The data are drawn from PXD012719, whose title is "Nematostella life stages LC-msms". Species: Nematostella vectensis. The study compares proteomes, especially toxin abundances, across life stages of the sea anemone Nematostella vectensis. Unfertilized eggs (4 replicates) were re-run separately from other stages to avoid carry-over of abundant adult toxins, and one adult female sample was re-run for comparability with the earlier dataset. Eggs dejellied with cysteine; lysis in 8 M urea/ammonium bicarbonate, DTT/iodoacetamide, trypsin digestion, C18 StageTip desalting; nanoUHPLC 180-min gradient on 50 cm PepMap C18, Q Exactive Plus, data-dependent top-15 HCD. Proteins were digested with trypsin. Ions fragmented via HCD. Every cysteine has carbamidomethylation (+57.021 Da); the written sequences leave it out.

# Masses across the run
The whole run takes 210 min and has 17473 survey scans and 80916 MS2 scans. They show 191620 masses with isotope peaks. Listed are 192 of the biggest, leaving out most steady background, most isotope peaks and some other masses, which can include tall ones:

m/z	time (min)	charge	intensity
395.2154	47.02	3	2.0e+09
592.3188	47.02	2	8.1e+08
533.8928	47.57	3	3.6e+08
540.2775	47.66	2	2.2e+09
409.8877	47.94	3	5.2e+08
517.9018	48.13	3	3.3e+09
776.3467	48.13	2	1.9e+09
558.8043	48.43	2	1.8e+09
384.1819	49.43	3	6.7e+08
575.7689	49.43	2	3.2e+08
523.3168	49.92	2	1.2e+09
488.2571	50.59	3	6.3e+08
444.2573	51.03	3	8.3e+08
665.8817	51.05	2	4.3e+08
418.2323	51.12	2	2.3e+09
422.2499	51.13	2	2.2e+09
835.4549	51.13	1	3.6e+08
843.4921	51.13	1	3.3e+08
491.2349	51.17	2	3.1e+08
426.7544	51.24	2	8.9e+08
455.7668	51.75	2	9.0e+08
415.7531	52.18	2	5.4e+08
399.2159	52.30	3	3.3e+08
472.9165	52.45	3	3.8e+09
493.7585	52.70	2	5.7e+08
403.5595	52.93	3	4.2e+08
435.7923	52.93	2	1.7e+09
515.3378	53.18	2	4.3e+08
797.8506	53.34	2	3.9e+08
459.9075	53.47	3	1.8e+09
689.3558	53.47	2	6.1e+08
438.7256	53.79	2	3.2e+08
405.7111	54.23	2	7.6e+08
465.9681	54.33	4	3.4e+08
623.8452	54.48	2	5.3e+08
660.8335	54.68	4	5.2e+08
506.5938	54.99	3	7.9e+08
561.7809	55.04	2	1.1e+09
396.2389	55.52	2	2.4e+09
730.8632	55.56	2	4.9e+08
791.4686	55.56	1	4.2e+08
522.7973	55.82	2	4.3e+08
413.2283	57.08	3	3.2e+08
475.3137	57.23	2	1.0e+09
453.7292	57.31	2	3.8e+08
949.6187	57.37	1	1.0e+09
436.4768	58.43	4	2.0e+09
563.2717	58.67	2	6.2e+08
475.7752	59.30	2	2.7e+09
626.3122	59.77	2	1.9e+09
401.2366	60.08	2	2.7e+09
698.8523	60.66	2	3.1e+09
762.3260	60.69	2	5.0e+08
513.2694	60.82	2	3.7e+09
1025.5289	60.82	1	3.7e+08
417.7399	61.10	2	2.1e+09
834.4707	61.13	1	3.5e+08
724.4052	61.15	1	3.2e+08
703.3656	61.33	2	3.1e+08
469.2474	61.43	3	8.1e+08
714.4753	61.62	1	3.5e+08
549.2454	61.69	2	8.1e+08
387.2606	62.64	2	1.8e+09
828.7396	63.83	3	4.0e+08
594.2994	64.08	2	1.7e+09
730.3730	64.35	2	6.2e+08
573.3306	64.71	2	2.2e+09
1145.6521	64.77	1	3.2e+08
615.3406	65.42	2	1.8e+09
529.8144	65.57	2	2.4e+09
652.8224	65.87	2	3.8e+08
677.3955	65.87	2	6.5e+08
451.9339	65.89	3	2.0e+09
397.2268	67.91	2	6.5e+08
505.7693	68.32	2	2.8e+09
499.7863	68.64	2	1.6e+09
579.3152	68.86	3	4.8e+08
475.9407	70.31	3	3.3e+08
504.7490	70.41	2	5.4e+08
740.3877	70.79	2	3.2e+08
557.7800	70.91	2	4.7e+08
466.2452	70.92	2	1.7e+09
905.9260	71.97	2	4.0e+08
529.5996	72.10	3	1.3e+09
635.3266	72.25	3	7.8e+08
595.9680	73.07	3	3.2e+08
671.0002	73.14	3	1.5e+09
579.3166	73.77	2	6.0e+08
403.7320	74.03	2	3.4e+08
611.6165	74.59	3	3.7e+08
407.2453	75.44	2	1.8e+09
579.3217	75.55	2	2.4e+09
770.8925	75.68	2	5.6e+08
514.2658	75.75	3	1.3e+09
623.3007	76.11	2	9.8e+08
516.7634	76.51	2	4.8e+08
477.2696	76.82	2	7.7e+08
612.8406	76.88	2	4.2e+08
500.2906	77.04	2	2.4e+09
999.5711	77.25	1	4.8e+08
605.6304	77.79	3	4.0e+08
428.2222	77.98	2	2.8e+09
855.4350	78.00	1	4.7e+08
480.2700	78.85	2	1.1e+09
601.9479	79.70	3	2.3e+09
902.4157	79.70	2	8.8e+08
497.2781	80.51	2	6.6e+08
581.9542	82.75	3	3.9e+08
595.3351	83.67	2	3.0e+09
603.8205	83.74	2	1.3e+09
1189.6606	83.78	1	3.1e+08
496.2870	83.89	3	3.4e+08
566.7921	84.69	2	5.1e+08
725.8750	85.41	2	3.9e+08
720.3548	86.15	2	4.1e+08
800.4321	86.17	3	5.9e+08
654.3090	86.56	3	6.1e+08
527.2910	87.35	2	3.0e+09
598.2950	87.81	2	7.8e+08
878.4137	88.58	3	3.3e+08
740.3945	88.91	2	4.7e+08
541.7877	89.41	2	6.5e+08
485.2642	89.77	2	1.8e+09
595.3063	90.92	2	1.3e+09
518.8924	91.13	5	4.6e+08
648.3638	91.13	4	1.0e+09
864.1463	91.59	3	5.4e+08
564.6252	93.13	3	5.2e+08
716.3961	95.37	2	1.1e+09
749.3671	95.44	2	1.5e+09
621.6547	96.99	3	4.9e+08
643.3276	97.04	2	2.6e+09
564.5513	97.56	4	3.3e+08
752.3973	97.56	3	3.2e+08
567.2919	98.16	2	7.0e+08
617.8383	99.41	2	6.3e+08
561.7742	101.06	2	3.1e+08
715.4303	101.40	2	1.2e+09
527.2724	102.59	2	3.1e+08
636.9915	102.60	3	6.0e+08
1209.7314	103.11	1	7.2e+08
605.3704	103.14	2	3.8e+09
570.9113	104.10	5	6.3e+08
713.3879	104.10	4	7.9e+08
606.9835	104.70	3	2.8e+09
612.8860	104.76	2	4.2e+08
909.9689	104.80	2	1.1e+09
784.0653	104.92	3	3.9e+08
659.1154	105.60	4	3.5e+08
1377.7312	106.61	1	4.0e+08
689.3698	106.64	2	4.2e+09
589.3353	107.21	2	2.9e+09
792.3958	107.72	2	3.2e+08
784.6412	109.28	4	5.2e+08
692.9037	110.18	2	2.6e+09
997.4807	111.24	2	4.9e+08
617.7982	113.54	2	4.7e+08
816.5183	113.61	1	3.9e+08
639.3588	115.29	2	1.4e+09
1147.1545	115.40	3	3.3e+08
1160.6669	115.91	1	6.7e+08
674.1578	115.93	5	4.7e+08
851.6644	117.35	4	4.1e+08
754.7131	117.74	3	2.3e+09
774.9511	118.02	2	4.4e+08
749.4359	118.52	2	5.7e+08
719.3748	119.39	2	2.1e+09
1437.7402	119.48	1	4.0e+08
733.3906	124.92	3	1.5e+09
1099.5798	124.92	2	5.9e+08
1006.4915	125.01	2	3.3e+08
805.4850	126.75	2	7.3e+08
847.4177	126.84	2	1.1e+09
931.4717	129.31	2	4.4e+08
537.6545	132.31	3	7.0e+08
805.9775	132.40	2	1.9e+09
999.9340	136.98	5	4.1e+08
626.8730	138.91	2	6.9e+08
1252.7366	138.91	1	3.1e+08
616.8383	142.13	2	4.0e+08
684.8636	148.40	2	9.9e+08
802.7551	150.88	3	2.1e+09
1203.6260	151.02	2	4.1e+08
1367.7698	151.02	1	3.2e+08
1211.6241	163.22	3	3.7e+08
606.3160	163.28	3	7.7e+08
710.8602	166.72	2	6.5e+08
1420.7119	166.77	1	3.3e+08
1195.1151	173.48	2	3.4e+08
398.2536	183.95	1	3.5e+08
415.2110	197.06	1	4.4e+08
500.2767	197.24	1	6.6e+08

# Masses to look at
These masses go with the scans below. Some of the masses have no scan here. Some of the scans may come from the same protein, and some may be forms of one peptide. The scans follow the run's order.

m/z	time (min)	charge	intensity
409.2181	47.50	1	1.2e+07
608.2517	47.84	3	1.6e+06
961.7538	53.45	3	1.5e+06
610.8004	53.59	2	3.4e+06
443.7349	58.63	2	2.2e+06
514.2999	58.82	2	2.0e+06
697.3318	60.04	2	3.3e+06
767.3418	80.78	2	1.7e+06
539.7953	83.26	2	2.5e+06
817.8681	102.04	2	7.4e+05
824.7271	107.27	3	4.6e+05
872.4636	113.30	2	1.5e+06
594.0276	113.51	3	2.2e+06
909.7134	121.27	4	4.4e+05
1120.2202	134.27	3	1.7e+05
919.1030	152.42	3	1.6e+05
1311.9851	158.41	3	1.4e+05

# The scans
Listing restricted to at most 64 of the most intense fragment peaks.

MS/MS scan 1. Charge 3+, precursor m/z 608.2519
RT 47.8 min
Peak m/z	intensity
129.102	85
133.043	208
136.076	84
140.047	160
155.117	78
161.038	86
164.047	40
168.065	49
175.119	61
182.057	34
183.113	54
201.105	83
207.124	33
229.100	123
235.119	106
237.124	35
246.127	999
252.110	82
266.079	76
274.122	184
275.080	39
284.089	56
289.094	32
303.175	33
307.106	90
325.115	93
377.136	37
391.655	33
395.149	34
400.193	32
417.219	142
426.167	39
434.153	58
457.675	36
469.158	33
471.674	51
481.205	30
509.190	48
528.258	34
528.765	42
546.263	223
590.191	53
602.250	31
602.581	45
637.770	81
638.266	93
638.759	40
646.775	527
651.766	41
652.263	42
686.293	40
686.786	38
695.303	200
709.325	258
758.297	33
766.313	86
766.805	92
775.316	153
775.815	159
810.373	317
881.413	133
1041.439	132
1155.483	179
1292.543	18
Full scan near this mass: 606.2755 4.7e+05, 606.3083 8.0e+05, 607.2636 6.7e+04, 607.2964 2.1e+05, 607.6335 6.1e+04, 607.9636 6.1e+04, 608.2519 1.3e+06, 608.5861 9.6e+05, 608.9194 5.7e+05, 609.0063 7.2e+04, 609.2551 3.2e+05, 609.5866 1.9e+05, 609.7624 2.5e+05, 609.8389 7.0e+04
Candidate: CICPHNCATYENQR (prob. 99%)
Protein: Kazal-like domain-containing protein (NEMVEDRAFT_v1g213018, A7SJ03)
Assignments:
mz,ion
133.043,a1
136.076,imm. Y
175.119,y1
207.124,int(PH-CO)
235.119,int(PH)
246.127,a2
252.110,int(HN)
274.122,b2
275.080,int(NC)
303.175,y2
391.655,b6 2+
395.149,int(CPH)
400.193,y3-NH3
417.219,y3
434.153,b3
471.674,b7 2+
509.190,int(CPHN)
528.258,y4-H2O
546.263,y4
602.250,parent-H2O 3+
602.581,parent-NH3 3+
637.770,y10-H2O 2+
638.266,y10-NH3 2+
646.775,y10 2+
686.293,y11-H2O 2+
686.786,y11-NH3 2+
695.303,y11 2+
709.325,y5
766.313,y12-H2O 2+
766.805,y12-NH3 2+
775.316,y12 2+
775.815,y12 2+ isotope
810.373,y6
881.413,y7
1041.439,y8
1155.483,y9
1292.543,y10

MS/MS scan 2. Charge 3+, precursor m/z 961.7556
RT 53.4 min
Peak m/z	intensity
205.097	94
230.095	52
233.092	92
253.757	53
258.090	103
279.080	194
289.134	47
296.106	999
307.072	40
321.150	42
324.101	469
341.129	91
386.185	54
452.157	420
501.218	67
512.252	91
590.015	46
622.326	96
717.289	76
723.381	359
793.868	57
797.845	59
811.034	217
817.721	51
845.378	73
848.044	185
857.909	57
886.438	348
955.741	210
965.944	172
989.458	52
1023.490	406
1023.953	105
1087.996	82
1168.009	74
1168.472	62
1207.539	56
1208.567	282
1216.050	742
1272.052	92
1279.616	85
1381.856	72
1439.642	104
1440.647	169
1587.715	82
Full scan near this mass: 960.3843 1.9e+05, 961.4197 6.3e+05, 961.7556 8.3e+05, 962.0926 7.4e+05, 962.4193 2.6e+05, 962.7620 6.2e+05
Candidate: none found

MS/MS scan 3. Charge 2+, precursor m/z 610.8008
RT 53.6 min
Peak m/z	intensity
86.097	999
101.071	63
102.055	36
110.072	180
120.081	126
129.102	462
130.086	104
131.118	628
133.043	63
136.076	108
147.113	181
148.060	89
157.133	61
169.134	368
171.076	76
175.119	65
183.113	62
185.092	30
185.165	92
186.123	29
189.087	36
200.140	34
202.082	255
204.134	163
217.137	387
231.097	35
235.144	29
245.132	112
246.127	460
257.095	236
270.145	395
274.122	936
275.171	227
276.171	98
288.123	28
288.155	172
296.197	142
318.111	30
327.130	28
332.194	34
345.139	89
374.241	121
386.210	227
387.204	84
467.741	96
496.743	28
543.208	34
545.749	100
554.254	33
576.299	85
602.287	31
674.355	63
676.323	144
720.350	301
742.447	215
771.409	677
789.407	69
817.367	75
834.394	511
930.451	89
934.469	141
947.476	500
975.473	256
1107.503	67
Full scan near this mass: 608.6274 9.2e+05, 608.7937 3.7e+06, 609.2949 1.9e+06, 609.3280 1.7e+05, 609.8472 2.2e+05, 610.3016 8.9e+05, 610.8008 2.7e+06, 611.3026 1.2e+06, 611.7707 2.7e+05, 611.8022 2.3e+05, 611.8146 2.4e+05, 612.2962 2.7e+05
Candidate: LCLNGSSDVAGK (prob. 75%)
Assignments:
mz,ion
86.097,imm. L/I
129.102,y1-H2O
130.086,y1-NH3
133.043,imm. C(cam)
147.113,y1
186.123,y2-H2O
204.134,y2
246.127,a2
274.122,b2
275.171,y3
374.241,y4
387.204,b3
545.749,y11-NH3 2+
554.254,y11 2+
576.299,y6
602.287,parent-NH3 2+
720.350,y8
817.367,y9-NH3
834.394,y9
930.451,y10-NH3
947.476,y10
1107.503,y11

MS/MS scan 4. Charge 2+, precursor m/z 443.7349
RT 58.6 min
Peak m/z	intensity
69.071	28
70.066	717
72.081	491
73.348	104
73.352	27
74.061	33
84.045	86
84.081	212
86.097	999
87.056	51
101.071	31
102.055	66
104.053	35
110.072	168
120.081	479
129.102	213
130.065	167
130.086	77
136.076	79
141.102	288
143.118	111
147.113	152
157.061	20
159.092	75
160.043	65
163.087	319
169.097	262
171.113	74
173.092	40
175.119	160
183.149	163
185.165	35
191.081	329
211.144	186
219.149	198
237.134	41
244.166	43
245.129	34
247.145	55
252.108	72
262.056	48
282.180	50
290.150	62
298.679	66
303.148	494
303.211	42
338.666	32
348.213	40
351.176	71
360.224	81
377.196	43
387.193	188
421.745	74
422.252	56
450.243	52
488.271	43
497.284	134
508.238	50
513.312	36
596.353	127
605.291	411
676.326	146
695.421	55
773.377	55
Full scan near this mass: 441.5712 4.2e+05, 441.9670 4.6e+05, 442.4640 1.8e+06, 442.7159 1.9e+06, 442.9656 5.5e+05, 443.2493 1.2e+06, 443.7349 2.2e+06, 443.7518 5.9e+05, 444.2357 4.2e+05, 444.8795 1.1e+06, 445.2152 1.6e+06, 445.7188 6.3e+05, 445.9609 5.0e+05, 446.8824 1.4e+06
Candidate: LPAPMMAR (prob. 99%)
Protein: Uncharacterized protein (NEMVEDRAFT_v1g112267, A7SBH3)
Assignments:
mz,ion
70.066,imm. P
86.097,imm. L/I
104.053,imm. M
141.102,int(PA-CO)
169.097,int(PA)
175.119,y1
183.149,a2
211.144,b2
282.180,b3
303.148,y5 2+
338.666,y6 2+
377.196,y3
387.193,y7 2+
508.238,y4
605.291,y5
676.326,y6
773.377,y7

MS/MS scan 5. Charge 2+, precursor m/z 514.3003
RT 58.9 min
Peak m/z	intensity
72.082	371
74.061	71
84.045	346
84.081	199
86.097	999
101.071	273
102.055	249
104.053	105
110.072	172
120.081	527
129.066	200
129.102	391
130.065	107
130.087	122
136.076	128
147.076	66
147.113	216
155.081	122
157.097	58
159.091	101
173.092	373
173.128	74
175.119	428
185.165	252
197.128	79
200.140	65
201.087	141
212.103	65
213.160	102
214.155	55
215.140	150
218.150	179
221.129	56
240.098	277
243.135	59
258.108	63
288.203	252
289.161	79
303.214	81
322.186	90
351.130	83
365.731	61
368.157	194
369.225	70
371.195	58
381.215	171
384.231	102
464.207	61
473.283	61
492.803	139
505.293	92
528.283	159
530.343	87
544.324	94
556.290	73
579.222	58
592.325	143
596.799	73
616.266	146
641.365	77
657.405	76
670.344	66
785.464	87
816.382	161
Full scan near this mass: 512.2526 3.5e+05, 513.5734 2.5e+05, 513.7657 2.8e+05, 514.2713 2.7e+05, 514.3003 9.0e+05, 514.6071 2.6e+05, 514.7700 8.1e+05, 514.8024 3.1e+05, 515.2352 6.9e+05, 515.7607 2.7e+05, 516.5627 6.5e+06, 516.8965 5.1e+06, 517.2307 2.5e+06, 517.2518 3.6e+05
Candidate: LEQLAQGLR (prob. 99%)
Protein: Uncharacterized protein (NEMVEDRAFT_v1g112267, A7SBH3)
Assignments:
mz,ion
84.045,imm. E-H2O
86.097,imm. L/I
101.071,imm. Q
102.055,imm. E
175.119,y1
215.140,a2
243.135,b2
288.203,y2
371.195,b3
473.283,y4
505.293,parent-H2O 2+
544.324,y5
657.405,y6
785.464,y7

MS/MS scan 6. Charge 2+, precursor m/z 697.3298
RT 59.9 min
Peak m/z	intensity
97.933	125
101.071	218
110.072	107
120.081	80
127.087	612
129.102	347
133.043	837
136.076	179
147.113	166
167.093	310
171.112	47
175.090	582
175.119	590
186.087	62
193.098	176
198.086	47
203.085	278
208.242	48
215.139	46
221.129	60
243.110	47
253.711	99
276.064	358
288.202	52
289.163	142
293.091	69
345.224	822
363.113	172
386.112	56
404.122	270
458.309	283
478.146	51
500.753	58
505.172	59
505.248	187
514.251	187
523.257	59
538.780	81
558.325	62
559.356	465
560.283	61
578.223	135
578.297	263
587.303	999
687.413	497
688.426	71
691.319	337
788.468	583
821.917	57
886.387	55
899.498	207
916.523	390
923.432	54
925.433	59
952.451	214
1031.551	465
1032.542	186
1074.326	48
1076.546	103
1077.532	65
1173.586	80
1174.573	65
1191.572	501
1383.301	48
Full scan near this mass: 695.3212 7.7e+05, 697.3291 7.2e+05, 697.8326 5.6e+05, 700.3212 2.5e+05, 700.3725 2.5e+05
Candidate: AMCDQTQTIGIR (prob. 99%)
Protein: Kazal-like domain-containing protein (NEMVEDRAFT_v1g213018, A7SJ03)
Assignments:
mz,ion
101.071,imm. Q
133.043,imm. C(cam)
171.112,int(IG)
175.090,a2
175.119,y1
203.085,b2
215.139,int(TI)
276.064,int(CD)
288.202,y2
345.224,y3
363.113,b3
404.122,int(CDQ)
458.309,y4
478.146,b4
505.172,int(CDQT)
559.356,y5
687.413,y6
788.468,y7
899.498,y8-NH3
916.523,y8
1031.551,y9
1191.572,y10

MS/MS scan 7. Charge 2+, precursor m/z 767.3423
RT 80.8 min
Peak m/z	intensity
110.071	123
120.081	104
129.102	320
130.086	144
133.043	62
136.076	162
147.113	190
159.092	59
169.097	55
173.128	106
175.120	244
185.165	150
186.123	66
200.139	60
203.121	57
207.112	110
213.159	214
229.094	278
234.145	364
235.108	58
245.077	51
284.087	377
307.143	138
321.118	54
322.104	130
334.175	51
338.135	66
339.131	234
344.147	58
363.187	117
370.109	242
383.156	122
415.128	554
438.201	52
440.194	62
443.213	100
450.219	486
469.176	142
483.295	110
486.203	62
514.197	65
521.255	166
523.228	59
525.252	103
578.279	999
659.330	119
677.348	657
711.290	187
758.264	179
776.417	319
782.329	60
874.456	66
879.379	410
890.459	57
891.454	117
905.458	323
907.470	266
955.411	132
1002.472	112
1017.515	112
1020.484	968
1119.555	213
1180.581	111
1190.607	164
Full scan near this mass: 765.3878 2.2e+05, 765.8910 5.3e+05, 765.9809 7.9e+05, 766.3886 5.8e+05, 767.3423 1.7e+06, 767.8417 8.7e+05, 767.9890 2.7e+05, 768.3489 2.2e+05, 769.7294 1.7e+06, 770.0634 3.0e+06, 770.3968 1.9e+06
Candidate: N(-nh3)GEMVDEVVGASESK (prob. 70%)
Protein: Thioredoxin (NEMVEDRAFT_v1g236543, A7RQN2), if the peptide is right
Assignments:
mz,ion
129.102,y1-H2O
130.086,y1-NH3
147.113,y1
234.145,y2
245.077,int(DE)
284.087,b3
344.147,int(VDE)
363.187,y3
415.128,b4
443.213,int(VDEV)
450.219,y4
486.203,a5
514.197,b5
521.255,y5
578.279,y6
659.330,y7-H2O
677.348,y7
758.264,b7
776.417,y8
905.458,y9
1002.472,y10-H2O
1020.484,y10
1119.555,y11

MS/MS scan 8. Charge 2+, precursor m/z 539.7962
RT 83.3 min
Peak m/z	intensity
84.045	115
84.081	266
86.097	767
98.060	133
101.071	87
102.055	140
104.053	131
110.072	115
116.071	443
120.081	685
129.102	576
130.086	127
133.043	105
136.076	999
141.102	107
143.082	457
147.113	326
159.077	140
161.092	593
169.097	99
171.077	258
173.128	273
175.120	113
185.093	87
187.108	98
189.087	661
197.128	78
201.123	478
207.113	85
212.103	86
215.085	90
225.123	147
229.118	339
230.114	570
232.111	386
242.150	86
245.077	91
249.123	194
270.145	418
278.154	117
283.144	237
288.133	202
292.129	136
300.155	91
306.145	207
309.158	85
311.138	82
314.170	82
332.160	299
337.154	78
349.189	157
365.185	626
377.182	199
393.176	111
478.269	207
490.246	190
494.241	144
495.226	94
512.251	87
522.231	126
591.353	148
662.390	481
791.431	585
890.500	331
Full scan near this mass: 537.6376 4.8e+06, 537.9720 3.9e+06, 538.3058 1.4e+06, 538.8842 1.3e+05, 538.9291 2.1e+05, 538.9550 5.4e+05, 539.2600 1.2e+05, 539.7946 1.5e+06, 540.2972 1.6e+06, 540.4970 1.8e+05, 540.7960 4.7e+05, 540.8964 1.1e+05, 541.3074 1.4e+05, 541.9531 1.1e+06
Candidate: STVEALISMK (prob. 99%)
Protein: Uncharacterized protein (NEMVEDRAFT_v1g112267, A7SBH3)
Assignments:
mz,ion
84.045,imm. E-H2O
84.081,imm. K-NH3
86.097,imm. L/I
102.055,imm. E
104.053,imm. M
129.102,y1-H2O
130.086,y1-NH3
147.113,y1
161.092,a2
171.077,b2-H2O
189.087,b2
270.145,b3-H2O
278.154,y2
300.155,int(VEA)
314.170,int(EAL)
365.185,y3
478.269,y4
591.353,y5
662.390,y6
791.431,y7
890.500,y8

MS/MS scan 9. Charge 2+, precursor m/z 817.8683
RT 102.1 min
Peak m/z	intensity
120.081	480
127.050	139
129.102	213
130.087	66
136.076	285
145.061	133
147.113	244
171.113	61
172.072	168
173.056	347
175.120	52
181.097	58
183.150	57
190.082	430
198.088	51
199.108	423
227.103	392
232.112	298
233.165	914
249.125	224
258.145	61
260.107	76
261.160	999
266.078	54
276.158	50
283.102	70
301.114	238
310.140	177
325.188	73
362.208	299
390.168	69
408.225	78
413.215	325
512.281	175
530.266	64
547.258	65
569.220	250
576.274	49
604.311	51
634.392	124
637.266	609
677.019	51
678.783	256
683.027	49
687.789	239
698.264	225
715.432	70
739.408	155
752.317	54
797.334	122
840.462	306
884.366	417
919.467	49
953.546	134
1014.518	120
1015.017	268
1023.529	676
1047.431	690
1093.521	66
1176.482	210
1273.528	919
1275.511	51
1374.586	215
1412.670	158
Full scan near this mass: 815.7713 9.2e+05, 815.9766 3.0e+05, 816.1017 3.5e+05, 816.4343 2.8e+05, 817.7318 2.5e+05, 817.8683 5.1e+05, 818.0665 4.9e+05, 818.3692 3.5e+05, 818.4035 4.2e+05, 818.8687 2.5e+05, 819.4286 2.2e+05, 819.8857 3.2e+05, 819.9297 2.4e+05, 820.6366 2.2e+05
Candidate: IFTPEYSVECMMK (prob. 99%)
Protein: C-factor (NEMVEDRAFT_v1g95288, A7RW42)
Assignments:
mz,ion
120.081,imm. F
129.102,y1-H2O
130.087,y1-NH3
136.076,imm. Y
147.113,y1
171.113,int(TP-CO)
181.097,int(TP-H2O)
199.108,int(TP)
227.103,int(PE)
233.165,a2
249.125,int(FT)
261.160,b2
362.208,b3
390.168,y6-H2O 2+
569.220,y4
637.266,y10 2+
678.783,y11-H2O 2+
687.789,y11 2+
698.264,y5
752.317,y12-H2O 2+
797.334,y6
884.366,y7
1047.431,y8
1176.482,y9
1273.528,y10
1374.586,y11

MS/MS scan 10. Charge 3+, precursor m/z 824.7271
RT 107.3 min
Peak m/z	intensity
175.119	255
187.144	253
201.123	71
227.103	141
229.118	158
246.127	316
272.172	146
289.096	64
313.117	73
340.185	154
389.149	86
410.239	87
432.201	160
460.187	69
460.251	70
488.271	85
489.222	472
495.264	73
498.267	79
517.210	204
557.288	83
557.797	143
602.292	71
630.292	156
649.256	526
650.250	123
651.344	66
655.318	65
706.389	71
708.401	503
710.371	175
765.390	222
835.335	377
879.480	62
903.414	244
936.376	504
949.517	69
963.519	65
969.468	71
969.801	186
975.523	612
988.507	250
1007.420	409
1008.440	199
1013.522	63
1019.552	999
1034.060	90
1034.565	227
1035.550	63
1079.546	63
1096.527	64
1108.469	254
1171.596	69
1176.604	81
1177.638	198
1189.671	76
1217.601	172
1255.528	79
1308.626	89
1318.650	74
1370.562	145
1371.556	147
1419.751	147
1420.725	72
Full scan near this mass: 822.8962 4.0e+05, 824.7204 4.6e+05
Candidate: FLKDNEVAAIDFTATWCGPCR at M+1 (prob. 90%)
Protein: Thioredoxin (NEMVEDRAFT_v1g236543, A7RQN2)
Assignments:
mz,ion
175.119,y1
432.201,y3
460.187,y7-NH3 2+
489.222,y4
649.256,y5
835.335,y6
936.376,y7
988.507,b9
1007.420,y8
1108.469,y9
1255.528,y10
1370.562,y11
1371.556,y11 isotope

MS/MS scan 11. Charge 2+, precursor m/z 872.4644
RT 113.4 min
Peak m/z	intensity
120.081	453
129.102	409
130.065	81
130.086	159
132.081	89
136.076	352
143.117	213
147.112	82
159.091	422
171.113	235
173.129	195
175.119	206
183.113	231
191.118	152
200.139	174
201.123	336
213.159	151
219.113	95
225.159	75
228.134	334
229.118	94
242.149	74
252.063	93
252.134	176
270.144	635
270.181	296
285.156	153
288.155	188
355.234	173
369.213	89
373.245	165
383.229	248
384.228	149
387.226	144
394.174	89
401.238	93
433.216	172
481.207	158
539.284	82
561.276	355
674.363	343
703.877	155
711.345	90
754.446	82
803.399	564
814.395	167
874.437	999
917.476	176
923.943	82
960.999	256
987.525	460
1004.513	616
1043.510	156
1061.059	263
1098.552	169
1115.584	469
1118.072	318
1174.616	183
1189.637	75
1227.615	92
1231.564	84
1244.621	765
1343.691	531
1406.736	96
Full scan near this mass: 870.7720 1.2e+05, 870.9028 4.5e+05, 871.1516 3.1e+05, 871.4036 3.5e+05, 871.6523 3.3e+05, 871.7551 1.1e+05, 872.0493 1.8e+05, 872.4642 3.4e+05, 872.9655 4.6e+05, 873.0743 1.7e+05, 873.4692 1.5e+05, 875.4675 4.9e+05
Candidate: LSSIVEQLAELQNSGR (prob. 99%)
Protein: Uncharacterized protein (NEMVEDRAFT_v1g112267, A7SBH3)
Assignments:
mz,ion
173.129,a2
175.119,y1
183.113,b2-H2O
201.123,b2
213.159,int(IV)
229.118,int(VE)
242.149,int(QL)
270.144,b3-H2O
288.155,b3
373.245,a4
383.229,b4-H2O
387.226,int(SSIV)
401.238,b4
433.216,y4
561.276,y5
674.363,y6
803.399,y7
874.437,y8
987.525,y9
1098.552,y10-NH3
1115.584,y10
1244.621,y11
1343.691,y12

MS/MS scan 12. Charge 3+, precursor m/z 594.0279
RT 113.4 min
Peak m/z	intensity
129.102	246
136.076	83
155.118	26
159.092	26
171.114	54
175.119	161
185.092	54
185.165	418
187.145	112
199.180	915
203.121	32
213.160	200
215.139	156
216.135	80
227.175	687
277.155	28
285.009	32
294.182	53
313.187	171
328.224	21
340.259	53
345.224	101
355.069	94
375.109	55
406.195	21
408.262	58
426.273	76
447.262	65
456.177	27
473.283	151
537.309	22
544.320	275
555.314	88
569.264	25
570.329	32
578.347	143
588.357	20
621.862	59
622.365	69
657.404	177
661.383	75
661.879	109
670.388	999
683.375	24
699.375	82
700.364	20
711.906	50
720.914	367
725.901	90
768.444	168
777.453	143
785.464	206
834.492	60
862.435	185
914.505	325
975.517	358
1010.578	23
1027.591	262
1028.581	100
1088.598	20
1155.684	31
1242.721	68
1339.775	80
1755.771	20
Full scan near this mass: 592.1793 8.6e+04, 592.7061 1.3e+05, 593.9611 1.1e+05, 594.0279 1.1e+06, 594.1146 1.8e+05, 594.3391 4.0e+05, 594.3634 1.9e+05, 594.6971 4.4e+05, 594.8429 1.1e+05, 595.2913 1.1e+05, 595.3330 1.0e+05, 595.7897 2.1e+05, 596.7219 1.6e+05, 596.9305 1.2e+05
Against scan 5, the neutral mass is about 752.48 Da heavier. The peaks in common include scan 5's y1, y4, y5, y6 and y7.
Candidate: LLLTPSKLEQLAQGLR (prob. 99%)
Protein: Uncharacterized protein (NEMVEDRAFT_v1g112267, A7SBH3)
Assignments:
mz,ion
171.114,int(GL)
175.119,y1
185.092,int(PS)
187.145,int(LT-CO)
199.180,a2
215.139,int(LT)
216.135,int(SK)
227.175,b2
313.187,int(PSK)
328.224,int(LLT)
340.259,b3
345.224,y3
426.273,int(PSKL)
473.283,y4
544.320,y5
555.314,int(PSKLE)
578.347,y10 2+
588.357,parent-NH3 3+
621.862,y11 2+
622.365,y11 2+ isotope
657.404,y6
661.383,y12-H2O 2+
661.879,y12-NH3 2+
670.388,y12 2+
683.375,int(PSKLEQ)
711.906,y13-H2O 2+
720.914,y13 2+
768.444,y7-NH3
777.453,y14 2+
785.464,y7
914.505,y8
1027.591,y9
1155.684,y10
1242.721,y11
1339.775,y12

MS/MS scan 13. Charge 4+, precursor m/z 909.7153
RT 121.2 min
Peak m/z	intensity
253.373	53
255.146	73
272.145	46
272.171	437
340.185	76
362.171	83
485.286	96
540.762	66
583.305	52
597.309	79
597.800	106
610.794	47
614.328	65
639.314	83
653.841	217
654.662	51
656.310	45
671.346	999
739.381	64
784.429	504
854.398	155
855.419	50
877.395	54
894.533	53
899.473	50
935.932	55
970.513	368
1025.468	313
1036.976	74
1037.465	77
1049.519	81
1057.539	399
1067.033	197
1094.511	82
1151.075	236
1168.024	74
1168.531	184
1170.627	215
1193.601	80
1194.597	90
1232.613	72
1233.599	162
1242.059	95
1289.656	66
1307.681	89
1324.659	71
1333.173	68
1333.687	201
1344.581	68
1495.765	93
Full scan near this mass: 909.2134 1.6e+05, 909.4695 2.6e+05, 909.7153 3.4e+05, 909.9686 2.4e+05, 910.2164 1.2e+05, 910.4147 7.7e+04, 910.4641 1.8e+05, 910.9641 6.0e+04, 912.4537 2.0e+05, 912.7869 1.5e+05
Candidate: KNHPYDVPEIISTPIEQGNPAYLSWIGENVPR at M+2 (prob. 90%)
Protein: Protein CutA homolog (NEMVEDRAFT_v1g247162, A7SSM1)
Assignments:
mz,ion
255.146,y2-NH3
272.171,y2
340.185,int(PEI)
485.286,y4
540.762,b9 2+
597.309,b10 2+
614.328,y5
653.841,b11 2+
654.662,b17 3+
671.346,y6
739.381,b13-NH3 2+
784.429,y7
970.513,y8
1057.539,y9
1067.033,b19 2+
1151.075,b21 2+
1170.627,y10
1193.601,b10
1194.597,b10 isotope
1232.613,b22 2+
1289.656,b11-NH3
1333.173,y24-H2O 2+
1333.687,y11

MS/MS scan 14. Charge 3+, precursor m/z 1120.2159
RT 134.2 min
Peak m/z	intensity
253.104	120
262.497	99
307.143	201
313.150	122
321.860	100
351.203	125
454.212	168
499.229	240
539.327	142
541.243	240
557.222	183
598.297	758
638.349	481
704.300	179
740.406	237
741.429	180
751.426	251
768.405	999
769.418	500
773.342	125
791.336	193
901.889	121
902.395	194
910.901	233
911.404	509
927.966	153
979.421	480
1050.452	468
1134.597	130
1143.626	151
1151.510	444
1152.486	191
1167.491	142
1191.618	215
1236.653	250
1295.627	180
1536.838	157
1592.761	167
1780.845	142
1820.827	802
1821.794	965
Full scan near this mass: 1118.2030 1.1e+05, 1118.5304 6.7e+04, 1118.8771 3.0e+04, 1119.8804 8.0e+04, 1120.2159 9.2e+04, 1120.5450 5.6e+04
Candidate: GIPSGWAVPIGTSVTLPN(deam)TEDLTASTSYSFCK at M+1 (prob. 85%); GIPSGWAVPIGTSVTLPNTEDLTASTSYSFCK at M+2 (prob. 5%)
Protein: Kazal-like domain-containing protein (NEMVEDRAFT_v1g213018, A7SJ03)
Assignments (first sequence):
mz,ion
307.143,y2
454.212,y3
499.229,int(PSGWA)
541.243,y4
598.297,b6
704.300,y5
740.406,a8
768.405,b8
791.336,y6
902.395,y16-H2O 2+
911.404,y16 2+
979.421,y8
1050.452,y9
1151.510,y10
1295.627,y24 2+
1536.838,b16
1821.794,y16

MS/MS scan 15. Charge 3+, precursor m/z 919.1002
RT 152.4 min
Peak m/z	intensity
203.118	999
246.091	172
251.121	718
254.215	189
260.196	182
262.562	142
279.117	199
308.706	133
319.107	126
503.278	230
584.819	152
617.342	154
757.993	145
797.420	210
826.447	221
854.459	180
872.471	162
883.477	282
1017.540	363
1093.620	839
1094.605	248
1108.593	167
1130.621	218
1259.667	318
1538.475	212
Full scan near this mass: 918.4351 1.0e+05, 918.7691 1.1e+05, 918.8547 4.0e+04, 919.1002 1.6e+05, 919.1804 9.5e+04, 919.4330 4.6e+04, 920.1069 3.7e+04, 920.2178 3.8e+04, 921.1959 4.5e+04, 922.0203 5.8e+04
Candidate: FMN(deam)DQEAWMELVELYITHQDLK at M+1 (prob. 60%); FMNDQEAWMELVELYITHQDLK at M+2 (prob. 20%); FMNDQ(deam)EAWMELVELYITHQDLK at M+1 (prob. 15%)
Protein: ER membrane protein complex subunit 2 (NEMVEDRAFT_v1g110221, A7S9U3)
Assignments (first sequence):
mz,ion
251.121,a2
260.196,y2
279.117,b2
503.278,y4
854.459,y7
1017.540,y8
1130.621,y9
1259.667,y10

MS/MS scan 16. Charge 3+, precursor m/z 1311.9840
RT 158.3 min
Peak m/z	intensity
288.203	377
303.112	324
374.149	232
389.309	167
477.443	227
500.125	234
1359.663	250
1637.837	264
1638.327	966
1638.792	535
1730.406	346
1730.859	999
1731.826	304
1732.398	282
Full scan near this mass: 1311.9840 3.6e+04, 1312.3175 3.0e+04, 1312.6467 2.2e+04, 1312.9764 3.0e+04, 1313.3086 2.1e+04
Candidate: ACAAVGQGGLMSLYEAMFAQYGLTCGQILLTRPDLR at M+2 (prob. 20%); ACAAVGQGGLMSLYEAMFAQYGLTCGQ(deam)ILLTRPDLR at M+1 (prob. 15%); ACAAVGQGGLMSLYEAMFAQ(deam)YGLTCGQILLTRPDLR at M+1 (prob. 15%); ACAAVGQ(deam)GGLMSLYEAMFAQYGLTCGQILLTRPDLR at M+1 (prob. 10%)
Protein: Uncharacterized protein (NEMVEDRAFT_v1g112267, A7SBH3), if the peptide is right
Assignments (first sequence):
mz,ion
288.203,y2
303.112,b3
374.149,b4
1637.837,y29 2+
1638.327,y29 2+ isotope

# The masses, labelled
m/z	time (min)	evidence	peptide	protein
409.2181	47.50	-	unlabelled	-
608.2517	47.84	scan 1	CICPHNCATYENQR	Kazal-like domain-containing protein (A7SJ03)
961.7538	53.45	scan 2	unlabelled	-
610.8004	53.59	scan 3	LCLNGSSDVAGK (uncertain)	-
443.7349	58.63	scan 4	LPAPMMAR	Uncharacterized protein (A7SBH3)
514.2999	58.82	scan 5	LEQLAQGLR	Uncharacterized protein (A7SBH3)
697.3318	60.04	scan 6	AMCDQTQTIGIR	Kazal-like domain-containing protein (A7SJ03)
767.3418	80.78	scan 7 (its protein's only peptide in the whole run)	N(-nh3)GEMVDEVVGASESK (uncertain)	Thioredoxin (A7RQN2), if the peptide is right (rests on one peptide)
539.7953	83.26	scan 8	STVEALISMK	Uncharacterized protein (A7SBH3)
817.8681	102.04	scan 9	IFTPEYSVECMMK	C-factor (A7RW42)
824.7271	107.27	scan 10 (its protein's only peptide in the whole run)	FLKDNEVAAIDFTATWCGPCR at M+1	Thioredoxin (A7RQN2) (rests on one peptide)
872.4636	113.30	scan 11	LSSIVEQLAELQNSGR	Uncharacterized protein (A7SBH3)
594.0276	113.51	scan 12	LLLTPSKLEQLAQGLR	Uncharacterized protein (A7SBH3)
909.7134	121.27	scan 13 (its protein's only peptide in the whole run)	KNHPYDVPEIISTPIEQGNPAYLSWIGENVPR at M+2	Protein CutA homolog (A7SSM1) (rests on one peptide)
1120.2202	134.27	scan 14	GIPSGWAVPIGTSVTLPN(deam)TEDLTASTSYSFCK at M+1	Kazal-like domain-containing protein (A7SJ03)
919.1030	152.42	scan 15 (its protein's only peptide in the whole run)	FMN(deam)DQEAWMELVELYITHQDLK at M+1 (uncertain)	ER membrane protein complex subunit 2 (A7S9U3) (rests on one peptide)
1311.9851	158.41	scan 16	ACAAVGQGGLMSLYEAMFAQYGLTCGQILLTRPDLR at M+2 (only a guess)	Uncharacterized protein (A7SBH3), if the peptide is right

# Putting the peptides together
- Scans 1, 6 and 14: 3 peptides of Kazal-like domain-containing protein (NEMVEDRAFT_v1g213018, A7SJ03). These scans cover residues 227-258, 359-372 and 389-400 of its 675 residues.
- Scans 4, 5, 8, 11 and 12: 5 peptides of Uncharacterized protein (NEMVEDRAFT_v1g112267, A7SBH3). These scans cover residues 56-71, 165-174 and 376-399 of its 757 residues. Scan 16 may belong here too.